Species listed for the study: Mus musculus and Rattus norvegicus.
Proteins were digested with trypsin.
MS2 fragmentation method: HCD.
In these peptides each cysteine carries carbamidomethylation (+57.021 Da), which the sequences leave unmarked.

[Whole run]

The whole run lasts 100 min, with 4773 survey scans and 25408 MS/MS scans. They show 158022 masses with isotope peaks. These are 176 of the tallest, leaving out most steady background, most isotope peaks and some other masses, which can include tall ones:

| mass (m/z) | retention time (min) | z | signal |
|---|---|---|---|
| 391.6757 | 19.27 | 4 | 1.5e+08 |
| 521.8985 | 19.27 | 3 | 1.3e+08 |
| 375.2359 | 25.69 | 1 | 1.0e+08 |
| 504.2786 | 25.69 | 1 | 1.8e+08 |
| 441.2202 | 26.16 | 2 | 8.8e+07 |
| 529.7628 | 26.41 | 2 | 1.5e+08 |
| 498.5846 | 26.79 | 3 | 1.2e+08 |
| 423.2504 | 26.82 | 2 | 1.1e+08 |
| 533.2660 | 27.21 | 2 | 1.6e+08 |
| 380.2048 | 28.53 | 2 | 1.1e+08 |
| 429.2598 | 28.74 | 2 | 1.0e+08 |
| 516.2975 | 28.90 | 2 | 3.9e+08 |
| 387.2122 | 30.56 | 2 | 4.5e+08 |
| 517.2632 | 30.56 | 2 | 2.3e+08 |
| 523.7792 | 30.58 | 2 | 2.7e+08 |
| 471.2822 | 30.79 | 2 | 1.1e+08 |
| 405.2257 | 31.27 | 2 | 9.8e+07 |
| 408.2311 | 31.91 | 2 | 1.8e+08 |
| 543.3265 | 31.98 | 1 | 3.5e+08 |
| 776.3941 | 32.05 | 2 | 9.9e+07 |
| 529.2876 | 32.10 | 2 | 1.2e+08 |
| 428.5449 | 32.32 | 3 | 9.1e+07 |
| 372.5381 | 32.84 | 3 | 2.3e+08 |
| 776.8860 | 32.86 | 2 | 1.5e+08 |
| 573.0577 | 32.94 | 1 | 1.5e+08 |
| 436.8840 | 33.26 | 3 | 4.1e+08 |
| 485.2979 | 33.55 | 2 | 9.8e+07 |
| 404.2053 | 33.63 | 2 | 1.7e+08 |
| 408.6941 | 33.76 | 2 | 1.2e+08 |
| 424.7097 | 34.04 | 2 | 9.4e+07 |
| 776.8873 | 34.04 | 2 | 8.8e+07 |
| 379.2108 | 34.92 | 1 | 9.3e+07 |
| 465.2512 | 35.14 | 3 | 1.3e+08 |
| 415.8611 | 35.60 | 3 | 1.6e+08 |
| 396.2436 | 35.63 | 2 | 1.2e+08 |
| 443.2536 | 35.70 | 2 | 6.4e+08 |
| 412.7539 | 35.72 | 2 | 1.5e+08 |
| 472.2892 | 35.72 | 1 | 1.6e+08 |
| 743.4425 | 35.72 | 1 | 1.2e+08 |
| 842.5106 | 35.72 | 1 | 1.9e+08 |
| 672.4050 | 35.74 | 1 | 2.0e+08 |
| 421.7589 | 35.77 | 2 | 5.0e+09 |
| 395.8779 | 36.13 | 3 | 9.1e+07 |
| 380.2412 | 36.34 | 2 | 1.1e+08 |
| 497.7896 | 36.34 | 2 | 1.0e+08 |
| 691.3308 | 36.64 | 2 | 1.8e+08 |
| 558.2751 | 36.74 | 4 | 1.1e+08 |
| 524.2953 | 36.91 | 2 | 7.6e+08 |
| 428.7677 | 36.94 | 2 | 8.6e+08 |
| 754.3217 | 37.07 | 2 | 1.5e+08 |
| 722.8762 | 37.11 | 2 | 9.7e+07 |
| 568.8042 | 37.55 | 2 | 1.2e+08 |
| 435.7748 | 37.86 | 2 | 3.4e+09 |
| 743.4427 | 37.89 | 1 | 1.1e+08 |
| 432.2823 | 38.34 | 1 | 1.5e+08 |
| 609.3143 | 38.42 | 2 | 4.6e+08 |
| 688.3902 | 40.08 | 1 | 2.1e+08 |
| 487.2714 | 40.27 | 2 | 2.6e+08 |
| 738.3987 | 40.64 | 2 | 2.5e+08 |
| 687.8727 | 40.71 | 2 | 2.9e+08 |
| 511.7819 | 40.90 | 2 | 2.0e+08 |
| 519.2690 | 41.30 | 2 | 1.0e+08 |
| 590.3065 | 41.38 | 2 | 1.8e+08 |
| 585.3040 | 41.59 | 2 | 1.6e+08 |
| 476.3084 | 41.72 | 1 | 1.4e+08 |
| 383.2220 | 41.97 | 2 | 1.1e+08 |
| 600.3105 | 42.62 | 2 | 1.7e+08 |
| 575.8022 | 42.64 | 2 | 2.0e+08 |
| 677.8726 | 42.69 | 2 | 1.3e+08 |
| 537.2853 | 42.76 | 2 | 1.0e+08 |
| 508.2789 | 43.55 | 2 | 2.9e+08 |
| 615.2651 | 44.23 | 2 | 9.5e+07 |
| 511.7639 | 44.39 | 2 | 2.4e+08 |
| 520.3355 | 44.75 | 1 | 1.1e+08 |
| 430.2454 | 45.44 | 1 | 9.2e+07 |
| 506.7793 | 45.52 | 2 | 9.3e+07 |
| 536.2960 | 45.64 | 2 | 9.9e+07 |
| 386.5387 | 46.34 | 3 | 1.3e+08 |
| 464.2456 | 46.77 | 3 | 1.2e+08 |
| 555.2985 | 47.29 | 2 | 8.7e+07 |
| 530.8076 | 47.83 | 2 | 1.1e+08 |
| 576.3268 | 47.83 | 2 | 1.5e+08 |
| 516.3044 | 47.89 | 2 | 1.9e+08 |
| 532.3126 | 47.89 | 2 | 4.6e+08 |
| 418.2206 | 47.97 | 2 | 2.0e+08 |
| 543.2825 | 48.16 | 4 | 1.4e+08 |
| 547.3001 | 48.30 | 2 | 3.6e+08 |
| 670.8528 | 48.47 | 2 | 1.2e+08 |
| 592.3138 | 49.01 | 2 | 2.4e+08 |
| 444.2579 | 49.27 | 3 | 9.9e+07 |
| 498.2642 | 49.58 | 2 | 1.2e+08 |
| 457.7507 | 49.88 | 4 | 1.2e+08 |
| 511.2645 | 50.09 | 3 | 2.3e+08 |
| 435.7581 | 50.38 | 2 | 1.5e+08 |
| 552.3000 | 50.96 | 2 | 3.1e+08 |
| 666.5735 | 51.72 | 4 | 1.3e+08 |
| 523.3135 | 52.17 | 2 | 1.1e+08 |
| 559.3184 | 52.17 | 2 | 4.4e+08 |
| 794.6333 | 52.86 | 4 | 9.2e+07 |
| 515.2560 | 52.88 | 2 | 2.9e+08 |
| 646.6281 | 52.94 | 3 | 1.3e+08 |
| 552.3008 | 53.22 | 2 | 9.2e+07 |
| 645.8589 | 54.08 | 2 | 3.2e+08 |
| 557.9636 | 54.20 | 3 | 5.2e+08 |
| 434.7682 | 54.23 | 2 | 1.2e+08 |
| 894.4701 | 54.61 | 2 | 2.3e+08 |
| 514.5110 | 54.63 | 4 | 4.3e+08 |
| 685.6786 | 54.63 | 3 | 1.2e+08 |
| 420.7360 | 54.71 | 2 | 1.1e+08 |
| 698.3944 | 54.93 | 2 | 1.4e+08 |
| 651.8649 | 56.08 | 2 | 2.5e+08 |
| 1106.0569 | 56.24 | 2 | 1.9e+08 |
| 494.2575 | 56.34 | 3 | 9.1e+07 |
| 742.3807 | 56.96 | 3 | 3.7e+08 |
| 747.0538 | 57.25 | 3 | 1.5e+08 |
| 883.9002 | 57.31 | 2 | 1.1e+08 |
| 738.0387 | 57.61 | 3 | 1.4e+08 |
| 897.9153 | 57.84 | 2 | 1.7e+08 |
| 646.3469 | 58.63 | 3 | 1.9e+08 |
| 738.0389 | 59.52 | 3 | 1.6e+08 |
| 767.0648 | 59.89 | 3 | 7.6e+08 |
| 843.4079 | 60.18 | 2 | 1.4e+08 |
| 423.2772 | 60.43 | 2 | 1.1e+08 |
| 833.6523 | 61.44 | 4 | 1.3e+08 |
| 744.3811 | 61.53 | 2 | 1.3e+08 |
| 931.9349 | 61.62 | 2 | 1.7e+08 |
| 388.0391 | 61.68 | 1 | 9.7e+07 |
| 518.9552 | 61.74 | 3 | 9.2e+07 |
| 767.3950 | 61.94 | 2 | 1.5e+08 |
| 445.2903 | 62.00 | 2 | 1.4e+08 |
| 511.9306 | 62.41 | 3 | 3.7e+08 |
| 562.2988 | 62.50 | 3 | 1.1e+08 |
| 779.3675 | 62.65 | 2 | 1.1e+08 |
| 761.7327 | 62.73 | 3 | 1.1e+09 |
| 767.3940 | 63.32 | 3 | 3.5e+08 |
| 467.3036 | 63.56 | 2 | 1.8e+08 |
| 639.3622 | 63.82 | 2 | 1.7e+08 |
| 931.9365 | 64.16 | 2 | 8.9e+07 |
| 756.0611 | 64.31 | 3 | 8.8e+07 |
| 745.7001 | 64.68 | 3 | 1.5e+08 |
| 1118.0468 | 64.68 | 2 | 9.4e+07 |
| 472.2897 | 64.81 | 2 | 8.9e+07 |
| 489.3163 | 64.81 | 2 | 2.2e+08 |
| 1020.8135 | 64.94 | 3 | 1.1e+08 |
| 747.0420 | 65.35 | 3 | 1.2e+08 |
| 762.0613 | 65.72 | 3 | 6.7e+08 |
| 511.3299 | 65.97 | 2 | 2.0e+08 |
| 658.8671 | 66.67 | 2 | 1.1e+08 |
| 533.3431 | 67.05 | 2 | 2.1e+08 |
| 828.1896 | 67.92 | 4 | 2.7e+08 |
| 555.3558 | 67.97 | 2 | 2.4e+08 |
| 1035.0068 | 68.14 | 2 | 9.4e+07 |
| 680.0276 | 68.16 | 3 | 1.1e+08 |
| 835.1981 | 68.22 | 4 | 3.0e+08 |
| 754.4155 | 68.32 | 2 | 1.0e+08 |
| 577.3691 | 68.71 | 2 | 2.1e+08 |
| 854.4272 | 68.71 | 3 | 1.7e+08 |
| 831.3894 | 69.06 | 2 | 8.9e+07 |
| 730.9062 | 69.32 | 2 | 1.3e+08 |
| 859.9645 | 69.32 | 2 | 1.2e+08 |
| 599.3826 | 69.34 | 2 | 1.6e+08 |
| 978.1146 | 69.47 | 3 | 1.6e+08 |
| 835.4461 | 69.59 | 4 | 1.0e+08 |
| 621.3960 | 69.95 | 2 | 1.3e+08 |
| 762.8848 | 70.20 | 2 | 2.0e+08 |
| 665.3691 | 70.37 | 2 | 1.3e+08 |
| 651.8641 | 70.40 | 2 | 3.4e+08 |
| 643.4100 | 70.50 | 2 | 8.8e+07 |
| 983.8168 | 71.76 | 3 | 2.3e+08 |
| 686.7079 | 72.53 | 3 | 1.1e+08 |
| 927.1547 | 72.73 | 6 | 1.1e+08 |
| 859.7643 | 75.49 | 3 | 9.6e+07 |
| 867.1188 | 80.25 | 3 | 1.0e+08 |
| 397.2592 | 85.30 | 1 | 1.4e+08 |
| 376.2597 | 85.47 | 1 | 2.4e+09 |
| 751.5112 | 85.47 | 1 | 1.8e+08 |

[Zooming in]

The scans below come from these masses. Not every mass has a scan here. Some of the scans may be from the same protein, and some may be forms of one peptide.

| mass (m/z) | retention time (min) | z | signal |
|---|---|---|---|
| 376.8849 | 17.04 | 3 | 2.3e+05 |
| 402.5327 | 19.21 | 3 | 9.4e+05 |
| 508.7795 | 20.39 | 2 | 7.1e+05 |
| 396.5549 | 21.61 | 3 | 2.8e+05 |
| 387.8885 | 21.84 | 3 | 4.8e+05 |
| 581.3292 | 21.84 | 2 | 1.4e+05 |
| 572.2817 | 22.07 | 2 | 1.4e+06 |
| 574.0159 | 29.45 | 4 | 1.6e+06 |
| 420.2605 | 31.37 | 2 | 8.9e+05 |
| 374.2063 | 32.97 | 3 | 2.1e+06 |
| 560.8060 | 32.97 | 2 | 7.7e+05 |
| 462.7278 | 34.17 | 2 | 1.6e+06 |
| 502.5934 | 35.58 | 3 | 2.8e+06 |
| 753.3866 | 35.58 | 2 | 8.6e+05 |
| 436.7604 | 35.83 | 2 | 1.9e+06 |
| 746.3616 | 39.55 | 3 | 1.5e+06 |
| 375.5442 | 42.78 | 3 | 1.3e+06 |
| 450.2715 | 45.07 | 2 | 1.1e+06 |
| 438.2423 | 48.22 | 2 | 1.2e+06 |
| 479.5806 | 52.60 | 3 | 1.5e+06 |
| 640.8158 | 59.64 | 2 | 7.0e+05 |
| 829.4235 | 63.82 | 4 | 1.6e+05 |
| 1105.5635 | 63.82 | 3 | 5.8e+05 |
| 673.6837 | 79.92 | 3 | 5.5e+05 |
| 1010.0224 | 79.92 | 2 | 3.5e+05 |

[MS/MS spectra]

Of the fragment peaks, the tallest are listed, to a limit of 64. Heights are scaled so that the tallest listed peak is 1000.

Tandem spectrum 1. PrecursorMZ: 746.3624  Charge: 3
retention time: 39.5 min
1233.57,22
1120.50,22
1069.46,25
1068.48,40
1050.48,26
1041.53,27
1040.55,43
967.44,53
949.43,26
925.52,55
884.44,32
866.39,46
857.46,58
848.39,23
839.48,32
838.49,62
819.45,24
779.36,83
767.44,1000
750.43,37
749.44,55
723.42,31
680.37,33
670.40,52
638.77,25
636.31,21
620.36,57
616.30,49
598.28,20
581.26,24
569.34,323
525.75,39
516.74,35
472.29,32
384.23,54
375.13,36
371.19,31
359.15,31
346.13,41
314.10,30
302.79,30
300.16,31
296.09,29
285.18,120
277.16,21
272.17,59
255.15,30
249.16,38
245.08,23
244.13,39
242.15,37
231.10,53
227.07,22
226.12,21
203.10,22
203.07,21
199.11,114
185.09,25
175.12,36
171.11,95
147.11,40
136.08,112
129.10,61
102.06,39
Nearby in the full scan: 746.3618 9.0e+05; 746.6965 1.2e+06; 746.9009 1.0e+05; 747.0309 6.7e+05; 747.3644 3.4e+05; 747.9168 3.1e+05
Top candidate: SGVDKEYSTTEDSAPTPSLPR
How sure: 99%
Not ruled out: nothing close
Source protein: Microtubule-associated protein 9 (Map9, D3ZAG3, Rattus norvegicus)
Annotation: y7 = 767.44; y5 = 569.34; y5 2+ = 285.18; int. PT = 199.11; imm Y = 136.08; int. PT-CO = 171.11; b7 = 779.36; y8 = 838.49; y2 = 272.17; y7-H2O = 749.44; y9 = 925.52; y7 2+ = 384.23; b9 = 967.44; int. TE = 231.10; y6 = 670.40; b6 = 616.30; b8 = 866.39; y10 = 1040.55; int. TED = 346.13; b10 = 1068.48; b10-H2O 2+ = 525.75; imm E = 102.06; b3 = 244.13; y1 = 175.12; y4 = 472.29; b4 = 359.15; y2-NH3 = 255.15; b9-H2O = 949.43; b10-H2O = 1050.48; int. PS = 185.09; b8-H2O = 848.39; int. ED = 245.08; int. TT = 203.10; int. ED-H2O = 227.07; int. DS = 203.07; b3-H2O = 226.12; b6-H2O = 598.28

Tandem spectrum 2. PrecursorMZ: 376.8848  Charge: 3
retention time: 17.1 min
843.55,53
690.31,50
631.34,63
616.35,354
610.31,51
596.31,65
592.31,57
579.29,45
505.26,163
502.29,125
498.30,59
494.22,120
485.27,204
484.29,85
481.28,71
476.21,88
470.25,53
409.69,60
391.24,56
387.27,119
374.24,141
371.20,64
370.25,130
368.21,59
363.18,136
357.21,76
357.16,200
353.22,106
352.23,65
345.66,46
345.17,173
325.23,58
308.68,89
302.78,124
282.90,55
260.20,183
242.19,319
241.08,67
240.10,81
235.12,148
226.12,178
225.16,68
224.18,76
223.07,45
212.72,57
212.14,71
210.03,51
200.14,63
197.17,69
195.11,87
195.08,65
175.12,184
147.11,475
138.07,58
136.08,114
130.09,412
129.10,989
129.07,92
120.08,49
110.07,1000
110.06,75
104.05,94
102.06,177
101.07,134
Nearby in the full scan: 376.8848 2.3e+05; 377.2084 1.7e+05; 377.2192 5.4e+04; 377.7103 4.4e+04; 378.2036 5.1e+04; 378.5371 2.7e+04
Top candidate: KLQQEQNLK
How sure: 99%
Not ruled out: nothing close
Source protein: Coiled-coil domain-containing protein 177 (Ccdc177, Q3UHB8, Mus musculus)
Annotation: y1-H2O = 129.10; y1 = 147.11; y1-NH3 = 130.09; b2 = 242.19; y4-NH3 = 485.27; y2 = 260.20; imm E = 102.06; y3 = 374.24; imm Q = 101.07; b3 = 370.25; y4 = 502.29; b3-NH3 = 353.22; b2-H2O = 224.18; y3-NH3 = 357.21; b4-NH3 = 481.28; b2-NH3 = 225.16; b3-H2O = 352.23; y6-H2O 2+ = 371.20; y5 = 631.34; b4 = 498.30; b5-NH3 = 610.31

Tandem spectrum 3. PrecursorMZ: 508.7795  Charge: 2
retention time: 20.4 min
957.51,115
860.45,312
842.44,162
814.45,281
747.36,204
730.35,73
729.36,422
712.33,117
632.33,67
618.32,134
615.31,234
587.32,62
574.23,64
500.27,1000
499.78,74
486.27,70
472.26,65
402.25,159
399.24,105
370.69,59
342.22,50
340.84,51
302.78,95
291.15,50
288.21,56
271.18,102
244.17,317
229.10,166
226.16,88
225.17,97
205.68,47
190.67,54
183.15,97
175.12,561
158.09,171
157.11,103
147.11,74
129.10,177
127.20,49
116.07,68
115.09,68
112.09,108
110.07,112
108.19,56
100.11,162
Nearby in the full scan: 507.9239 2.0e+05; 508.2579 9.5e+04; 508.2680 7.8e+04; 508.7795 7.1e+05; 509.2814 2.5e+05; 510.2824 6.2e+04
Top candidate: RIESENLR
How sure: 99%
Not ruled out: nothing close
Source protein: Microtubule-associated protein 9 (Map9, D3ZAG3, Rattus norvegicus)
Annotation: prec-NH3 2+ = 500.27; y1 = 175.12; b6 = 729.36; y7 = 860.45; a7 = 814.45; b5 = 615.31; y6 = 747.36; y1-NH3 = 158.09; b7 = 842.44; y3 = 402.25; y5 = 618.32; b6-NH3 = 712.33; imm R-NH3 = 112.09; b3 = 399.24; y1-H2O = 157.11; y2-NH3 = 271.18; prec-H2O 2+ = 499.78; b4 = 486.27; a5 = 587.32; y2 = 288.21

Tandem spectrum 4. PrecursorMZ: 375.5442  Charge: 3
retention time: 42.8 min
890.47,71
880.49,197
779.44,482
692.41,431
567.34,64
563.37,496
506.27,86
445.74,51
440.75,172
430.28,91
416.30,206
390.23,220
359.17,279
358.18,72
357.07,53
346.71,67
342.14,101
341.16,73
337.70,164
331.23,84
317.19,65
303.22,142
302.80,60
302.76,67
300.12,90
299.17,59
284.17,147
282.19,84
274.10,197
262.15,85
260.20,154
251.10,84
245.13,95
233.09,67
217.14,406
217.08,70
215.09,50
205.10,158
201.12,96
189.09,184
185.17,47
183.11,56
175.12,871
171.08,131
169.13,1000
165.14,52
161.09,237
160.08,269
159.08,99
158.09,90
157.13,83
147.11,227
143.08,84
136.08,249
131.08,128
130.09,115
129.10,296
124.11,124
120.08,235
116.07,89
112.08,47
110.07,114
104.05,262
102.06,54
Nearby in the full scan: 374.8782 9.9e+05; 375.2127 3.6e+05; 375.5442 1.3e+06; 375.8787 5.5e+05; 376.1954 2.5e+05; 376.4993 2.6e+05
Top candidate: LMTSEFLKR
How sure: 99%
Not ruled out: nothing close
Source protein: Microtubule-associated protein 9 (Map9, D3ZAG3, Rattus norvegicus)
Annotation: y1 = 175.12; y4 = 563.37; y6 = 779.44; y5 = 692.41; a2 = 217.14; imm M = 104.05; int. TS-CO = 161.09; imm F = 120.08; y6 2+ = 390.23; y3 = 416.30; y7 = 880.49; int. TS = 189.09; y7 2+ = 440.75; y5-H2O 2+ = 337.70; int. MT-CO = 205.10; y2 = 303.22; int. TS-H2O = 171.08; b2 = 245.13; y1-NH3 = 158.09; y8 2+ = 506.27; y4 2+ = 282.19; int. SE = 217.08; int. MT = 233.09; y5 2+ = 346.71; imm E = 102.06; int. MT-H2O = 215.09

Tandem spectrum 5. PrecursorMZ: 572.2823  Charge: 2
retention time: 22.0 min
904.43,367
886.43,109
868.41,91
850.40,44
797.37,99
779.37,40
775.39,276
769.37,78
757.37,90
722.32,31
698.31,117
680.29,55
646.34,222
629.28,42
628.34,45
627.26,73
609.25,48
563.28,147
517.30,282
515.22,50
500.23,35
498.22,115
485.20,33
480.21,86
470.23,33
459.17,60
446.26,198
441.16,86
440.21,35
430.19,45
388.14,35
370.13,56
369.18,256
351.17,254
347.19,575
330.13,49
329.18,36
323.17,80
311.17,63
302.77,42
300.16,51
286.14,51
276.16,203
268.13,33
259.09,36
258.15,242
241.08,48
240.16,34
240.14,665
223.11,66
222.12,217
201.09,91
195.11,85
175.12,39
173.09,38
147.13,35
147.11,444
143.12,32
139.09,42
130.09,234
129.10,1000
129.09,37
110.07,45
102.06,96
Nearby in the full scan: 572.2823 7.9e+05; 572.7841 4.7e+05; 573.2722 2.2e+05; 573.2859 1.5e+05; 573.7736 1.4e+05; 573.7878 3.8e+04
Top candidate: [Gln->pyro-Glu]-QKEEEAVAEK
How sure: 99%
Not ruled out: nothing close
Source protein: Microtubule-associated protein 9 (Map9, D3ZAG3, Rattus norvegicus)
Annotation: y1-H2O = 129.10; b2 = 240.14; y3 = 347.19; y1 = 147.11; y8 = 904.43; y5 = 517.30; y7 = 775.39; b3 = 369.18; b3-H2O = 351.17; y2-H2O = 258.15; y1-NH3 = 130.09; y6 = 646.34; b2-H2O = 222.12; y2 = 276.16; y4 = 446.26; prec-H2O 2+ = 563.28; b6 = 698.31; b4 = 498.22; y8-H2O = 886.43; b7 = 797.37; imm E = 102.06; int. EA = 201.09; b8 = 868.41; y7-H2O = 757.37; b4-H2O = 480.21; b5 = 627.26; b2-NH3 = 223.11; int. EEEA = 459.17; int. EEE-H2O = 370.13; b6-H2O = 680.29; int. EAV = 300.16; int. EEA = 330.13; b5-H2O = 609.25; int. EE-H2O = 241.08; y6-H2O = 628.34; b8-H2O = 850.40; int. EA-CO = 173.09; int. EE = 259.09; y3-H2O = 329.18; int. EEE = 388.14; a4 = 470.23

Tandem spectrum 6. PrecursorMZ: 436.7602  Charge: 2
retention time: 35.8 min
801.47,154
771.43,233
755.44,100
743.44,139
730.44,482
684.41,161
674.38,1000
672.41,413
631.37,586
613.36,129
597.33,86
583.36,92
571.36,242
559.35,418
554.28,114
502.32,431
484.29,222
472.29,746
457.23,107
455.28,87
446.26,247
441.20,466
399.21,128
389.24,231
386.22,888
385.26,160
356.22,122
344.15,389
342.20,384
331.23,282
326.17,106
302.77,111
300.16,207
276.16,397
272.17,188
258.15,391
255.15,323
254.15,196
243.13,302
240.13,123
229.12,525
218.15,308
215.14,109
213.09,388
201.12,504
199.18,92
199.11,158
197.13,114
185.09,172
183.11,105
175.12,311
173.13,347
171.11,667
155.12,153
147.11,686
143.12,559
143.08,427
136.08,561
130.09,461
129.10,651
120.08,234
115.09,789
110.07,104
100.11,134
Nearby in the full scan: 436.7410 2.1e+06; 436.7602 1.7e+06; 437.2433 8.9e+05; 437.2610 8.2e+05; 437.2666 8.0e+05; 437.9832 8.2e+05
Top candidate: AAVELIEK
How sure: 99%
Not ruled out: nothing close
Source protein: Monofunctional C1-tetrahydrofolate synthase, mitochondrial (Mthfd1l, B2GUZ3, Rattus norvegicus)
Annotation: a2 = 115.09; y1 = 147.11; y1-H2O = 129.10; y5 = 631.37; y6 = 730.44; y1-NH3 = 130.09; y4 = 502.32; b2 = 143.08; y2 = 276.16; y2-H2O = 258.15; int. VEL = 342.20; y3 = 389.24; int. AVE = 300.16; y7 = 801.47; y5-H2O = 613.36; int. ELI = 356.22
Looks chimeric with: TPDIDLAK (2+), giving b2 = 199.11; y2 = 218.15; y3 = 331.23; y4 = 446.26; y5 = 559.35; y6 = 674.38; y7 = 771.43

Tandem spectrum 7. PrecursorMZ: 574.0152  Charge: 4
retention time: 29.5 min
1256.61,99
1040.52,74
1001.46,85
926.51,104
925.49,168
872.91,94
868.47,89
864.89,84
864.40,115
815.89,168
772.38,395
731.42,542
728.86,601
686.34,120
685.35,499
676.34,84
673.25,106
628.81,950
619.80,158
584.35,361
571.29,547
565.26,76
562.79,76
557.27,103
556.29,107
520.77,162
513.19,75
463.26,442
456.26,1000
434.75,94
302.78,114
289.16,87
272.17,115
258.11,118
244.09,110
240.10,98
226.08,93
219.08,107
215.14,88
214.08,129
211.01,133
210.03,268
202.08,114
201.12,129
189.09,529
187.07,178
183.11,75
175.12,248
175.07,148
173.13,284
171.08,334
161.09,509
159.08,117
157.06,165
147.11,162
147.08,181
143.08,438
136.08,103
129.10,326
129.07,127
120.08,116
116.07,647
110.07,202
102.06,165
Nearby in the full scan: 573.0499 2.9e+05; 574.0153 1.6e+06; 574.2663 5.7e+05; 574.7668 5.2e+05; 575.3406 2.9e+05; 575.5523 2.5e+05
Top candidate: STSSGENSSSLDTDGHFKPSPR
How sure: 99%
Not ruled out: nothing close
Source protein: Microtubule-associated protein 9 (Map9, D3ZAG3, Rattus norvegicus)
Annotation: y4 = 456.26; y11 2+ = 628.81; y13 2+ = 728.86; y10 2+ = 571.29; y6 = 731.42; b2 = 189.09; a2 = 161.09; y12 2+ = 685.35; y8 2+ = 463.26; y14 2+ = 772.38; y5 = 584.35; b2-H2O = 171.08; int. SL-CO = 173.13; y1 = 175.12; imm H = 110.07; int. SS-CO = 147.08; int. GE = 187.07; y15 2+ = 815.89; int. SS-H2O = 157.06; imm E = 102.06; y9 2+ = 520.77; y11-H2O 2+ = 619.80; int. SS = 175.07; int. SL = 201.12; b3-H2O = 258.11; int. GE-CO = 159.08; imm F = 120.08; y16-NH3 2+ = 864.40; y2 = 272.17; int. NS = 202.08; int. EN = 244.09; y11 = 1256.61; y7 2+ = 434.75; y16 2+ = 872.91; int. EN-H2O = 226.08; y7 = 868.47; y12-H2O 2+ = 676.34; y10-NH3 2+ = 562.79; int. SL-H2O = 183.11; y9 = 1040.52

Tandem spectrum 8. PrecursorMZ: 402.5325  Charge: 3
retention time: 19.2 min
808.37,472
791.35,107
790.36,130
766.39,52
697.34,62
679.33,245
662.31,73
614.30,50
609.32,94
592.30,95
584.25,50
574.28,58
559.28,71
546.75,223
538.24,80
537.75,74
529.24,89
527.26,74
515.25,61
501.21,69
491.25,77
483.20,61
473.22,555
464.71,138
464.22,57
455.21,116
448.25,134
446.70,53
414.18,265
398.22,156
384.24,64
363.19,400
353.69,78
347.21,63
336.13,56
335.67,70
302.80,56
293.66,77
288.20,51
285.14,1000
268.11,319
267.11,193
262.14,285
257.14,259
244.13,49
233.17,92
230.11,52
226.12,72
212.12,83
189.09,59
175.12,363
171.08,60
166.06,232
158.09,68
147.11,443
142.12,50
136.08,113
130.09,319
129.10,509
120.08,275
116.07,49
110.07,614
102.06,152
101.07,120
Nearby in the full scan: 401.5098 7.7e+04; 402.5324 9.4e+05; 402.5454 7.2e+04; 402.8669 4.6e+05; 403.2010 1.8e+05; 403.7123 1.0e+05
Top candidate: IFHESTQTDK
How sure: 99%
Not ruled out: nothing close
Source protein: Monofunctional C1-tetrahydrofolate synthase, mitochondrial (Mthfd1l, B2GUZ3, Rattus norvegicus)
Annotation: int. FH = 285.14; imm H = 110.07; y8 2+ = 473.22; y1-H2O = 129.10; y7 = 808.37; y1 = 147.11; y3 = 363.19; y1-NH3 = 130.09; y2 = 262.14; imm F = 120.08; int. FHE = 414.18; int. FH-CO = 257.14; y6 = 679.33; y9 2+ = 546.75; int. HE = 267.11; b3 = 398.22; imm E = 102.06; y8-NH3 2+ = 464.71; y7-H2O = 790.36; imm Q = 101.07; y7-NH3 = 791.35; y5 = 592.30; a2 = 233.17; y9-NH3 2+ = 538.24; y4 = 491.25; b4 = 527.26; y9-H2O 2+ = 537.75; y6-NH3 = 662.31; int. FHES = 501.21; b6-H2O = 697.34; int. ST-H2O = 171.08; int. ST = 189.09; y5-H2O = 574.28; b8-NH3 2+ = 464.22; int. TQ = 230.11; b5 = 614.30; y2-H2O = 244.13

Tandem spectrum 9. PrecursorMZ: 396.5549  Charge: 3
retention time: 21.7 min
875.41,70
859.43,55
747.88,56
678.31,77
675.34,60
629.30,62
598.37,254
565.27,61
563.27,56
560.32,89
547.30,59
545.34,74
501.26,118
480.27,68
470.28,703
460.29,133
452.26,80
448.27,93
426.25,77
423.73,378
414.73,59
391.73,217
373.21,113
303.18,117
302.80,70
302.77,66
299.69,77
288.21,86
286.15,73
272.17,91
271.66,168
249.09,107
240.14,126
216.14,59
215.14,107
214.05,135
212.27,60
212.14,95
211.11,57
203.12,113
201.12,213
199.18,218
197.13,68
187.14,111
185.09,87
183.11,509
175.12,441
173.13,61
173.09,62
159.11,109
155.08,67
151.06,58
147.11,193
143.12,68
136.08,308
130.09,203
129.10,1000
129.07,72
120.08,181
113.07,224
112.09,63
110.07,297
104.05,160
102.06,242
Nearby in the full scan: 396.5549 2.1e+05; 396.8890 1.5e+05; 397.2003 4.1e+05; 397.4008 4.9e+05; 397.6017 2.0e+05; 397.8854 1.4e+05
Top candidate: EVITM[Oxidation]KPTPR
How sure: 99%
Not ruled out: nothing close
Source protein: Microtubule-associated protein 9 (Map9, D3ZAG3, Rattus norvegicus)
Annotation: y4 = 470.28; y1 = 175.12; y7 2+ = 423.73; y5 = 598.37; a1 = 102.06; y7-CH4SO 2+ = 391.73; a2 = 201.12; imm M = 104.05; y6 2+ = 373.21; y8-CH4SO 2+ = 448.27; y2 = 272.17; y4-H2O = 452.26; y5 2+ = 299.69; y8 2+ = 480.27; imm R-NH3 = 112.09; y7-H2O 2+ = 414.73; b2-H2O = 211.11

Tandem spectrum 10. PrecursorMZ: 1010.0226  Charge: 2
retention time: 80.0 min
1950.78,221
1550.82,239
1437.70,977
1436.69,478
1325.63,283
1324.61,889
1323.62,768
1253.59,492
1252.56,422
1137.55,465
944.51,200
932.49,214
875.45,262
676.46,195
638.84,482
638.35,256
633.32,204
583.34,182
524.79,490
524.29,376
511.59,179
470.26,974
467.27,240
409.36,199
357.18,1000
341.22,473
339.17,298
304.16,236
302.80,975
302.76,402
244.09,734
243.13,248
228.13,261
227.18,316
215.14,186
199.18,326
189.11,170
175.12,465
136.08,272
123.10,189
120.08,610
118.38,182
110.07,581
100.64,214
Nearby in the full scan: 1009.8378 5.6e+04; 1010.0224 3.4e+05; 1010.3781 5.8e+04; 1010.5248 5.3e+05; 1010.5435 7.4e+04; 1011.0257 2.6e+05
Top candidate: LLNEIIADFDEIISEER
How sure: 99%
Not ruled out: nothing close
Source protein: Adenylate cyclase type 6 (Adcy6, Q03343, Rattus norvegicus)
Annotation: int. LNE = 357.18; b4 = 470.26; y11 isotope = 1324.61; y11 = 1323.62; imm F = 120.08; y12 = 1436.69; b3 = 341.22; y1 = 175.12; y9 = 1137.55; y10 = 1252.56; a2 = 199.18; b2 = 227.18; int. LNE-H2O = 339.17; y7 = 875.45; y2 = 304.16; y5 = 633.32; b5 = 583.34

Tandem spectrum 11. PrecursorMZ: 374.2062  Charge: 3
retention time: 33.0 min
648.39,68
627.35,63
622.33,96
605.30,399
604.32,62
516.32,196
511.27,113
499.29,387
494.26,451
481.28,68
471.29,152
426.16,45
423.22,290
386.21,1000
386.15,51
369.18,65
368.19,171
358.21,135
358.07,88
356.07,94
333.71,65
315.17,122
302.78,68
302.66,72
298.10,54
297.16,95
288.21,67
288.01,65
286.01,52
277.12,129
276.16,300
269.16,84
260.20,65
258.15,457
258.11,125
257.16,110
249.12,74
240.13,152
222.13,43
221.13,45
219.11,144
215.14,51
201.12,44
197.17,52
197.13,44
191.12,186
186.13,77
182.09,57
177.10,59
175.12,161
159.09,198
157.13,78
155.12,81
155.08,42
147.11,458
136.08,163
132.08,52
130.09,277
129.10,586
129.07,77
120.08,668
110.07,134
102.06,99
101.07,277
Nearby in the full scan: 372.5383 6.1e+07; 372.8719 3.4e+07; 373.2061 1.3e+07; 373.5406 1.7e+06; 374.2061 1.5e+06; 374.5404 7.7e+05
Top candidate: KGEALQAFEK
How sure: 99%
Not ruled out: nothing close
Source protein: Microtubule-associated protein 9 (Map9, D3ZAG3, Rattus norvegicus)
Annotation: b4 = 386.21; imm F = 120.08; y1-H2O = 129.10; y1 = 147.11; y2-H2O = 258.15; y4 = 494.26; y5-NH3 = 605.30; b5 = 499.29; y2 = 276.16; y3 = 423.22; imm Q = 101.07; y1-NH3 = 130.09; int. AF-CO = 191.12; a5 = 471.29; int. AF = 219.11; a4 = 358.21; int. FE = 277.12; int. GEA = 258.11; b3 = 315.17; imm E = 102.06; y5 = 622.33; b3-H2O = 297.16; b2 = 186.13; int. FE-CO = 249.12; y5-H2O 2+ = 302.66; b5-H2O = 481.28; b4-NH3 = 369.18; b6 = 627.35

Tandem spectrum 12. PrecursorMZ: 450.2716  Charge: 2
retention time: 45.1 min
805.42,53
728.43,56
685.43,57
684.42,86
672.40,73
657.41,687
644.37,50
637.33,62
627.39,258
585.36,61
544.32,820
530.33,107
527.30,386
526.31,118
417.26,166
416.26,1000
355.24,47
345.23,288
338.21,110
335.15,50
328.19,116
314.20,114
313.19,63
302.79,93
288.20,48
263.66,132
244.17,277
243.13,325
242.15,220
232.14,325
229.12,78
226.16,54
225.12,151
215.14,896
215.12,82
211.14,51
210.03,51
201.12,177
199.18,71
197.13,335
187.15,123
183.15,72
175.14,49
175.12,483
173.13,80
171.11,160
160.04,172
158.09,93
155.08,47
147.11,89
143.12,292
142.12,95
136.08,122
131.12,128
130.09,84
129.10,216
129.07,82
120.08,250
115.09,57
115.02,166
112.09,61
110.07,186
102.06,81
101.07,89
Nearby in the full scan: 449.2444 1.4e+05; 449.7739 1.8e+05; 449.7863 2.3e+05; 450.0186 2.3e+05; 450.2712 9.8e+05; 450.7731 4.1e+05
Top candidate: ELLQAIGR
How sure: 99%
Not ruled out: nothing close
Source protein: Coiled-coil domain-containing protein 177 (Ccdc177, Q3UHB8, Mus musculus)
Annotation: y4 = 416.26; a2 = 215.14; y5 = 544.32; y6 = 657.41; y1 = 175.12; y5-NH3 = 527.30; y2 = 232.14; b2 = 243.13; int. IG-CO = 143.12; y3 = 345.23; int. LQ = 242.15; int. IG = 171.11; b2-H2O = 225.12; b3-H2O = 338.21; y1-NH3 = 158.09; imm Q = 101.07; y2-NH3 = 215.12; a1 = 102.06; int. LQA = 313.19; imm R-NH3 = 112.09; int. LLQ = 355.24

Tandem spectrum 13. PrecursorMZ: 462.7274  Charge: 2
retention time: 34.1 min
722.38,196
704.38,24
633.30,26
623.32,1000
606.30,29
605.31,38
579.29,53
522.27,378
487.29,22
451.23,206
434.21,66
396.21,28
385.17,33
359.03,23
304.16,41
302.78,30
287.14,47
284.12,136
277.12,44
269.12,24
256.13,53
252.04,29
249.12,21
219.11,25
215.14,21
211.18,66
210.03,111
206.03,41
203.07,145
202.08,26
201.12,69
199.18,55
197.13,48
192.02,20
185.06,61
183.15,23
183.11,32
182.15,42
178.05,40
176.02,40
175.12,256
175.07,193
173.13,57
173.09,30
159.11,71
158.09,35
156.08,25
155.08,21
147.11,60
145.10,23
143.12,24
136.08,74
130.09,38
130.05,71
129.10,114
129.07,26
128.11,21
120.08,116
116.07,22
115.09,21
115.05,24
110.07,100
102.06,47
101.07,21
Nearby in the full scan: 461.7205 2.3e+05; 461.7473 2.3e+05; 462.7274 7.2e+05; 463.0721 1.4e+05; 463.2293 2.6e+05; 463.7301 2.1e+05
Top candidate: DSVTAFER
How sure: 99%
Not ruled out: nothing close
Source protein: Microtubule-associated protein 9 (Map9, D3ZAG3, Rattus norvegicus)
Annotation: y5 = 623.32; y4 = 522.27; y1 = 175.12; y3 = 451.23; y6 = 722.38; a2 = 175.07; b2 = 203.07; b3-H2O = 284.12; imm F = 120.08; int. VT = 201.12; y3-NH3 = 434.21; b2-H2O = 185.06; int. VT-CO = 173.13; y2-NH3 = 287.14; imm E = 102.06; int. FE = 277.12; y2 = 304.16; y5-H2O = 605.31; y1-NH3 = 158.09; b4-H2O = 385.17; int. VT-H2O = 183.11; int. TA = 173.09; y5-NH3 = 606.30; y7-H2O 2+ = 396.21; int. AF = 219.11; y6-H2O = 704.38; int. TA-CO = 145.10; int. FE-CO = 249.12; int. TA-H2O = 155.08

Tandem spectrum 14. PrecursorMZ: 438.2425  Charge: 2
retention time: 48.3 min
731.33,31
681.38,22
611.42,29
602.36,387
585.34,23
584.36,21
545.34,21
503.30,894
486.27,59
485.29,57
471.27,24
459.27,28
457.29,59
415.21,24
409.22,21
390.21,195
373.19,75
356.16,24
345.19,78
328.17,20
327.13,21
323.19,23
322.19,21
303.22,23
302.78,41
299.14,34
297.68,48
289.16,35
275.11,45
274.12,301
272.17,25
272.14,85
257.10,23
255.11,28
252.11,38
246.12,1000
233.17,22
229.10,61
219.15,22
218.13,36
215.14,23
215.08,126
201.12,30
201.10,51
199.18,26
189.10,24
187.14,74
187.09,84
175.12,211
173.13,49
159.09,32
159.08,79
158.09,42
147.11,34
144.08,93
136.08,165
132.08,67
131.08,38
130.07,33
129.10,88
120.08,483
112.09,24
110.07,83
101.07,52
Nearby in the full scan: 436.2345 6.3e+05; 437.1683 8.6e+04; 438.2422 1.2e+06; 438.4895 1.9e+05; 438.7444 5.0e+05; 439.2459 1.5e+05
Top candidate: CIVIQSR
How sure: 45%
Not ruled out: nothing close
Source protein: Cilia and flagella associated protein 57 (Cfap57, A0A8I6AFR3, Rattus norvegicus), if the peptide is right
Annotation: a2 = 246.12; y4 = 503.30; y5 = 602.36; b2 = 274.12; y1 = 175.12; y3 = 390.21; a3 = 345.19; b3 = 373.19; b4 = 486.27; y4-H2O = 485.29; imm Q = 101.07; y1-NH3 = 158.09; imm R-NH3 = 112.09; y5-NH3 = 585.34; y5-H2O = 584.36

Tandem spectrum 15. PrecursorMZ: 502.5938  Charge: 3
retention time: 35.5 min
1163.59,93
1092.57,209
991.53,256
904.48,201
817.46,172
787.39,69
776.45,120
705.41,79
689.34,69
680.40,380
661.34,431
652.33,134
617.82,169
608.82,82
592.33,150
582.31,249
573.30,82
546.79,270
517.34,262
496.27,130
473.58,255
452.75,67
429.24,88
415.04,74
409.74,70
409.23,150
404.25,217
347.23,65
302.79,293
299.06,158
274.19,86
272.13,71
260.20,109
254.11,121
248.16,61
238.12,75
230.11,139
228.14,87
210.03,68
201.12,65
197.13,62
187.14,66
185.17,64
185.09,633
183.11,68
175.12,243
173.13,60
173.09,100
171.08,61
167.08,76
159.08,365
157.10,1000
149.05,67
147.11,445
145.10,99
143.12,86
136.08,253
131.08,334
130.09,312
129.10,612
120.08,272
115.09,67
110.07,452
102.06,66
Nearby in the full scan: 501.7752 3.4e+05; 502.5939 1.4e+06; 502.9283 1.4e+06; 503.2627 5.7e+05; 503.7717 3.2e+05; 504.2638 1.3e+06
Top candidate: SPSAATSSHYLGSLK
How sure: 99%
Not ruled out: nothing close
Source protein: Microtubule-associated protein 9 (Map9, D3ZAG3, Rattus norvegicus)
Annotation: a2 = 157.10; b2 = 185.09; y1-H2O = 129.10; imm H = 110.07; y1 = 147.11; y13 2+ = 661.34; y6 = 680.40; int. SA = 159.08; int. SA-CO = 131.08; y1-NH3 = 130.09; y10 2+ = 546.79; y5 = 517.34; y9 = 991.53; y14 3+ = 473.58; imm Y = 136.08; y11 2+ = 582.31; y4 = 404.25; y10 = 1092.57; y8 = 904.48; y7 = 817.46; y12 2+ = 617.82; y7 2+ = 409.23; int. SAA = 230.11; y13-H2O 2+ = 652.33; y9 2+ = 496.27; b3-H2O = 254.11; y2 = 260.20; int. AT = 173.09; int. AT-CO = 145.10; y11 = 1163.59; y11-H2O 2+ = 573.30; y12-H2O 2+ = 608.82; b2-H2O = 167.08; b3 = 272.13; int. SL-H2O = 183.11; y8 2+ = 452.75; y3 = 347.23; int. SL = 201.12

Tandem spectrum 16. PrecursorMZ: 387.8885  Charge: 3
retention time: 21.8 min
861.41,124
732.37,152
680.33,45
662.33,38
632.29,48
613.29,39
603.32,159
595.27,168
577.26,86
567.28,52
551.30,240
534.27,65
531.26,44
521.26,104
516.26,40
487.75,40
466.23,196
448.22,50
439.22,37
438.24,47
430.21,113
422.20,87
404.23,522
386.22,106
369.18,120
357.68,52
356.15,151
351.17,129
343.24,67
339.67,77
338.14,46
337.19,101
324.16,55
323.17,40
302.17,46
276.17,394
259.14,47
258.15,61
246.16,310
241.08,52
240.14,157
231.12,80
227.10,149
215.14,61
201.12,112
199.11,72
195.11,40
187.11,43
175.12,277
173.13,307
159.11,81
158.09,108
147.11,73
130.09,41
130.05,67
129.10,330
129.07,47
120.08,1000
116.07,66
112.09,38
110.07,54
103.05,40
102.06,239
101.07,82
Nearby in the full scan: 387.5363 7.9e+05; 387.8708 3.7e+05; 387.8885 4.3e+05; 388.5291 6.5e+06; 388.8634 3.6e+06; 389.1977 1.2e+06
Top candidate: KITIGQGSTEK
How sure: 90%
Not ruled out: nothing close
Source protein: Monofunctional C1-tetrahydrofolate synthase, mitochondrial (Mthfd1l, B2GUZ3, Rattus norvegicus)
Annotation: y1-H2O = 129.10; imm E = 102.06; y5 = 521.26; imm Q = 101.07; y1 = 147.11; b3 = 343.24; y2-H2O = 258.15; y6-NH3 = 632.29; y1-NH3 = 130.09
Looks chimeric with: EKPEEFQTR (3+), giving y1 = 175.12; y2 = 276.17; y3 = 404.23; y4 = 551.30; b5 = 613.29; y5 = 680.33

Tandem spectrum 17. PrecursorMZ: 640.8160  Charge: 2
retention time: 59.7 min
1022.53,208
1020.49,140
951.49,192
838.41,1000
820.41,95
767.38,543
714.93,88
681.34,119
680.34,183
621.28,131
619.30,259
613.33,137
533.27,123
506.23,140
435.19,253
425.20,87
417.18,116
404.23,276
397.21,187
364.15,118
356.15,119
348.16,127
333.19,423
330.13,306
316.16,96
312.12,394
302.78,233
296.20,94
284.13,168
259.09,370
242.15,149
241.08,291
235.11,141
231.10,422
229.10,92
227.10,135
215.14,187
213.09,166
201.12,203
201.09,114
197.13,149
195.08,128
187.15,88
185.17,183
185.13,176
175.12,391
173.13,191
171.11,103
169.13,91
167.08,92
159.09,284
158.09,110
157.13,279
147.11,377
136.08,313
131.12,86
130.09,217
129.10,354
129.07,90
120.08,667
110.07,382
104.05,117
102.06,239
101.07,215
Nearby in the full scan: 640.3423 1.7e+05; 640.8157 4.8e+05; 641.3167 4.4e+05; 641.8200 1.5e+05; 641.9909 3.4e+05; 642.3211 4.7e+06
Top candidate: EEALASFEAWK
How sure: 99%
Not ruled out: nothing close
Source protein: Microtubule-associated protein 9 (Map9, D3ZAG3, Rattus norvegicus)
Annotation: y7 = 838.41; imm F = 120.08; y6 = 767.38; y2 = 333.19; a2 = 231.10; b3-H2O = 312.12; y1 = 147.11; b2 = 259.09; y1-H2O = 129.10; b3 = 330.13; b2-H2O = 241.08; imm W = 159.09; int. AL-CO = 157.13; y3 = 404.23; int. ASFE = 435.19; a1 = 102.06; y1-NH3 = 130.09; y9 = 1022.53; y8 = 951.49; y5 = 680.34; int. AL = 185.13; int. SF = 235.11; int. FEA = 348.16; y4 = 533.27; int. EA = 201.09; y2-NH3 = 316.16; y7-H2O = 820.41; b4-H2O = 425.20

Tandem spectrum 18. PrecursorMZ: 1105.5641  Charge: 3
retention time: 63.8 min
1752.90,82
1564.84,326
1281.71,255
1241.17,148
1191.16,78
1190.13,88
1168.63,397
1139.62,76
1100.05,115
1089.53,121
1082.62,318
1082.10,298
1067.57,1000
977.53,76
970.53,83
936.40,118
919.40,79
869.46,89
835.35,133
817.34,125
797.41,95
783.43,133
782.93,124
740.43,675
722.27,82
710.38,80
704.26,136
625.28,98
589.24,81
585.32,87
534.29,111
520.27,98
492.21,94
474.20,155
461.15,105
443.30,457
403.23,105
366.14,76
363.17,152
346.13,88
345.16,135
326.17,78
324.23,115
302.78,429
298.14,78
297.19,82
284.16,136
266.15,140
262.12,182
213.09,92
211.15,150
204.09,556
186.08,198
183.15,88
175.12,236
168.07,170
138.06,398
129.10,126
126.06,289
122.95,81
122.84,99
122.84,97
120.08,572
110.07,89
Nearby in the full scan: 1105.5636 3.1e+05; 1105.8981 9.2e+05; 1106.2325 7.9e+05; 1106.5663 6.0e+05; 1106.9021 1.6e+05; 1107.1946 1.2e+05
Top candidate: GGFTEDDLTTDPLLSTSPSVITPTEPAEPAKK
How sure: 99%
Not ruled out: nothing close
Source protein: Microtubule-associated protein 9 (Map9, D3ZAG3, Rattus norvegicus)
Annotation: y10 = 1067.57; y7 = 740.43; imm F = 120.08; y4 = 443.30; y11 = 1168.63; y15 = 1564.84; y21 2+ = 1082.10; y12 = 1281.71; b3 = 262.12; b5-H2O = 474.20; b4 = 363.17; int. PL = 211.15; int. PSV-H2O = 266.15; b7-H2O = 704.26; int. PSV = 284.16; b4-H2O = 345.16; y15 2+ isotope = 783.43; b8 = 835.35; y1-H2O = 129.10; b8-H2O = 817.34; y15 2+ = 782.93; b9 = 936.40; int. PLL = 324.23; y10 2+ = 534.29; int. TEDD = 461.15; b5 = 492.21; int. DP = 213.09; y8 = 869.46; int. PL-CO = 183.15; y23 2+ = 1190.13; int. TED = 346.13; y9 = 970.53; int. PAK = 297.19; b7 = 722.27; b6-H2O = 589.24; int. EPA = 298.14; int. DPL = 326.17; y22 2+ = 1139.62

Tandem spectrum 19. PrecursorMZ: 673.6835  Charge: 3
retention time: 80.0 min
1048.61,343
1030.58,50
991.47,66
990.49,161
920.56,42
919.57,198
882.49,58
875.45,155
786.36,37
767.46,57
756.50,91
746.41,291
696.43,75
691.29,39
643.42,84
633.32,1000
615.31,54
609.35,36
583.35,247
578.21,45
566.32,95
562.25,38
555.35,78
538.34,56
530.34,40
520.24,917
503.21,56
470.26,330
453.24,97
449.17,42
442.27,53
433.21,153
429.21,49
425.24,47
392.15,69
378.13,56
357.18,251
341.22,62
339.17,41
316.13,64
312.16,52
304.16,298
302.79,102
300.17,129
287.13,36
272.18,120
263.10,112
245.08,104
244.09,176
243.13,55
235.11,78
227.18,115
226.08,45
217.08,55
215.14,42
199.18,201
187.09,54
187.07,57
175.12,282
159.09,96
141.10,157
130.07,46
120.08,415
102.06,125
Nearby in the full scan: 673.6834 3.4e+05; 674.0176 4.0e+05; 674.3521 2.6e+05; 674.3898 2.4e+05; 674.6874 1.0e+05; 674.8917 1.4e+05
The same neutral mass as scan 10, in a different charge state and at about the same time. Shared peaks include that scan's b2, b3, b4, b5, y1, y2, y5 and y7.
Top candidate: LLNEIIADFDEIISEER
How sure: 99%
Not ruled out: nothing close
Source protein: Adenylate cyclase type 6 (Adcy6, Q03343, Rattus norvegicus)
Annotation: y5 = 633.32; y4 = 520.24; imm F = 120.08; b4 = 470.26; y2 = 304.16; y6 = 746.41; y1 = 175.12; int. LNE = 357.18; b5 = 583.35; a2 = 199.18; int. NE = 244.09; y8 = 990.49; y7 = 875.45; y3 = 433.21; imm E = 102.06; b2 = 227.18; int. DF = 263.10; int. DE = 245.08; b4-NH3 = 453.24; b5-NH3 = 566.32; a5 = 555.35; int. DF-CO = 235.11; b6 = 696.43; int. FDE = 392.15; b3 = 341.22; b8 = 882.49; b7 = 767.46; int. AD = 187.07; y4-NH3 = 503.21; int. DFD = 378.13; int. SE = 217.08; int. EI = 243.13; y5-H2O = 615.31; a4 = 442.27; int. NE-H2O = 226.08; int. ADFD = 449.17; int. EI-CO = 215.14; int. LNE-H2O = 339.17; y2-NH3 = 287.13
Looks chimeric with: LWEYLLELLR (2+), giving b2 = 300.17; b3 = 429.21; y4 = 530.34; y5 = 643.42; y6 = 756.50; y7 = 919.57; y8 = 1048.61

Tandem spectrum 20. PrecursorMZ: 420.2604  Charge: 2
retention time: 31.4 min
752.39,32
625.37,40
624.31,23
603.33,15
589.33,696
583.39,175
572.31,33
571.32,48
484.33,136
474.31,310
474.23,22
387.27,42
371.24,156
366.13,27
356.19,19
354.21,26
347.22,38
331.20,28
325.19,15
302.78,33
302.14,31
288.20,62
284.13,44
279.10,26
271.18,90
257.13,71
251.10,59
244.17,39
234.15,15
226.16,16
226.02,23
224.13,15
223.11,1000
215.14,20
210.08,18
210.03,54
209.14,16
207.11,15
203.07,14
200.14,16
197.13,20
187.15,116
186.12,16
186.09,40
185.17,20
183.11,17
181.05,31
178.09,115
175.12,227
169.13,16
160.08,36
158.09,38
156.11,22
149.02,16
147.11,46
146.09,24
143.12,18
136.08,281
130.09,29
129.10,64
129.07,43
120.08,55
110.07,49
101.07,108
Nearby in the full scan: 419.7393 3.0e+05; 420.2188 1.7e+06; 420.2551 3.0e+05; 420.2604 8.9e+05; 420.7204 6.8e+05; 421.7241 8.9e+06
Top candidate: AGQVLPVR
How sure: 99%
Not ruled out: nothing close
Source protein: Leishmanolysin-like peptidase (Lmln, Q8BMN4, Mus musculus)
Annotation: y1 = 175.12; y5 = 583.39; y3 = 371.24; y4 = 484.33; a2 = 101.07; b3 = 257.13; b2 = 129.07; y1-NH3 = 158.09; y3-NH3 = 354.21; b4 = 356.19
Looks chimeric with: SYDSVIR (2+), giving b2 = 251.10; y2 = 288.20; b3 = 366.13; y3 = 387.27; y4 = 474.31; y5 = 589.33; y6 = 752.39

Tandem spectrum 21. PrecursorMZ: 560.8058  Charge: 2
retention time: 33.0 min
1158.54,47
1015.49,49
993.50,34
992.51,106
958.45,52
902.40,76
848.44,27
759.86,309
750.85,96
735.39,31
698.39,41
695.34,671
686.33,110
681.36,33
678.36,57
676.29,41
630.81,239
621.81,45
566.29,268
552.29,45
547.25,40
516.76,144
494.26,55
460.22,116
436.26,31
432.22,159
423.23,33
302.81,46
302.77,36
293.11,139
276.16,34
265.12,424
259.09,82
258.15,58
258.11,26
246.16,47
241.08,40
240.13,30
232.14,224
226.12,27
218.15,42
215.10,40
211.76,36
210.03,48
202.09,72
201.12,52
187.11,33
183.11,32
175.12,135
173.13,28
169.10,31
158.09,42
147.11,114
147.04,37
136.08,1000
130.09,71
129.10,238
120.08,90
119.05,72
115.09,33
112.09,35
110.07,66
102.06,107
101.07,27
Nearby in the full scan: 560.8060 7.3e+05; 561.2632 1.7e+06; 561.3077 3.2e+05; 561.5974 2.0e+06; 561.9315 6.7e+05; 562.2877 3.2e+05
The same neutral mass as scan 11, in a different charge state and at about the same time. Shared peaks include that scan's y1, y2, y3 and y4.
Top candidate: KGEALQAFEK
How sure: 90%
Not ruled out: nothing close
Source protein: Microtubule-associated protein 9 (Map9, D3ZAG3, Rattus norvegicus)
Annotation: y1-H2O = 129.10; y1 = 147.11; imm E = 102.06; y9 = 992.51; imm F = 120.08; y1-NH3 = 130.09; y2-H2O = 258.15; y4 = 494.26; prec-NH3 2+ = 552.29; b7 = 698.39; y2 = 276.16; b7-NH3 = 681.36; y3 = 423.23; b2-NH3 = 169.10; imm Q = 101.07

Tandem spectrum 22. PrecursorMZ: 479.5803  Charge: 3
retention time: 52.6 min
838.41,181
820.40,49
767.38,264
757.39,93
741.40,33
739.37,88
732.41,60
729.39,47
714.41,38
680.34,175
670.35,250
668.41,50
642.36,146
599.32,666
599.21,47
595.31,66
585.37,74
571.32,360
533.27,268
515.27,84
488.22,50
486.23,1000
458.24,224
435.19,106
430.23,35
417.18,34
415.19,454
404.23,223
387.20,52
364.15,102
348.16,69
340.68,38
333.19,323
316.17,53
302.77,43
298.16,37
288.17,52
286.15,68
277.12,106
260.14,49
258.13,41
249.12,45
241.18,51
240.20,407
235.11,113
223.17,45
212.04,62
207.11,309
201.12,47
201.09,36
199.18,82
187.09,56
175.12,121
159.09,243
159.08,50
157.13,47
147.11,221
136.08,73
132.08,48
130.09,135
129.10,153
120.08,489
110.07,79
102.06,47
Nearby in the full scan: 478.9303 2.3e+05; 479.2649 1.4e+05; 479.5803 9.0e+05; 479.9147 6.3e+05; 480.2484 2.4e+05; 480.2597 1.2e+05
Compared with scan 17, the neutral mass is about 156.10 Da heavier. Recurring here: that scan's y1, y2, y3, y4, y5, y6 and y7. Moved by the same mass: that scan's b2 to 415.19 (b3 here), b3 to 486.23 (b4 here).
Top candidate: REEALASFEAWK
How sure: 99%
Not ruled out: nothing close
Source protein: Microtubule-associated protein 9 (Map9, D3ZAG3, Rattus norvegicus)
Annotation: b4 = 486.23; b5 = 599.32; imm F = 120.08; b3 = 415.19; a5 = 571.32; y2 = 333.19; y4 = 533.27; y6 = 767.38; b6 = 670.35; imm W = 159.09; a4 = 458.24; y3 = 404.23; y1 = 147.11; y7 = 838.41; y5 = 680.34; y1-H2O = 129.10; a6 = 642.36; y1-NH3 = 130.09; b4-NH3 2+ = 235.11; int. ASFE = 435.19; int. FE = 277.12; int. SFE = 364.15; b7 = 757.39; b7-H2O = 739.37; y4-H2O = 515.27; int. FEA = 348.16; b2 = 286.15; y2-NH3 = 316.17; a3 = 387.20; int. AS = 159.08; y7-H2O = 820.40; a7 = 729.39; imm E = 102.06; int. FE-CO = 249.12; int. AW = 258.13; y5 2+ = 340.68; int. EA = 201.09

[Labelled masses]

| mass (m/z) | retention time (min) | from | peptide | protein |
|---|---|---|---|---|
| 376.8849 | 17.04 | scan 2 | KLQQEQNLK | Ccdc177 |
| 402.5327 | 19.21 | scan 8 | IFHESTQTDK | Mthfd1l |
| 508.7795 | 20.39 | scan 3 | RIESENLR | Map9 |
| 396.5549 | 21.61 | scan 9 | EVITM[Oxidation]KPTPR | Map9 |
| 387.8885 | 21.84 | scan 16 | KITIGQGSTEK | Mthfd1l |
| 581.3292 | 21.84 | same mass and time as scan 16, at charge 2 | KITIGQGSTEK | Mthfd1l |
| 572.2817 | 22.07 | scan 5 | [Gln->pyro-Glu]-QKEEEAVAEK | Map9 |
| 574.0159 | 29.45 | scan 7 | STSSGENSSSLDTDGHFKPSPR | Map9 |
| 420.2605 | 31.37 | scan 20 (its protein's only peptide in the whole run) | AGQVLPVR | Lmln (rests on one peptide) |
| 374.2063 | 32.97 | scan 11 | KGEALQAFEK | Map9 |
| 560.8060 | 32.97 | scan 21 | KGEALQAFEK | Map9 |
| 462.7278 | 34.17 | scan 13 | DSVTAFER | Map9 |
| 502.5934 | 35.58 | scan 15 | SPSAATSSHYLGSLK | Map9 |
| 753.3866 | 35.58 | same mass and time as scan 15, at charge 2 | SPSAATSSHYLGSLK | Map9 |
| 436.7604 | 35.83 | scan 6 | AAVELIEK | Mthfd1l |
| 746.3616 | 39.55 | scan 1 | SGVDKEYSTTEDSAPTPSLPR | Map9 |
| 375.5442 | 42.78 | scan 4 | LMTSEFLKR | Map9 |
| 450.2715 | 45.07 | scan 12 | ELLQAIGR | Ccdc177 |
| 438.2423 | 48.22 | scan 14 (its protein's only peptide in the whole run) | CIVIQSR (only a guess) | Cfap57, if the peptide is right (rests on one peptide) |
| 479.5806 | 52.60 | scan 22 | REEALASFEAWK | Map9 |
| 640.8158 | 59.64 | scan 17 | EEALASFEAWK | Map9 |
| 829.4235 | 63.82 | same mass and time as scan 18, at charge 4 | GGFTEDDLTTDPLLSTSPSVITPTEPAEPAKK | Map9 |
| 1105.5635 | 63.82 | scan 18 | GGFTEDDLTTDPLLSTSPSVITPTEPAEPAKK | Map9 |
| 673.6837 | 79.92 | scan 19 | LLNEIIADFDEIISEER | Adcy6 |
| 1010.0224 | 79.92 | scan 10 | LLNEIIADFDEIISEER | Adcy6 |

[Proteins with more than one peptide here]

- Scans 1, 3, 4, 5, 7, 9, 11, 13, 15, 17, 18, 21 and 22: 12 peptides of Microtubule-associated protein 9 (Map9, D3ZAG3, Rattus norvegicus). These scans cover residues 142-151, 158-179, 196-216, 319-350, 374-382, 389-403, 447-454, 465-476, 508-517, 542-551 and 554-561 of its 646 residues.
- Scans 2 and 12: 2 peptides of Coiled-coil domain-containing protein 177 (Ccdc177, Q3UHB8, Mus musculus). These scans cover residues 453-461 and 641-648 of its 706 residues.
- Scans 6, 8 and 16: 3 peptides of Monofunctional C1-tetrahydrofolate synthase, mitochondrial (Mthfd1l, B2GUZ3, Rattus norvegicus). These scans cover residues 205-212, 506-515 and 585-595 of its 977 residues.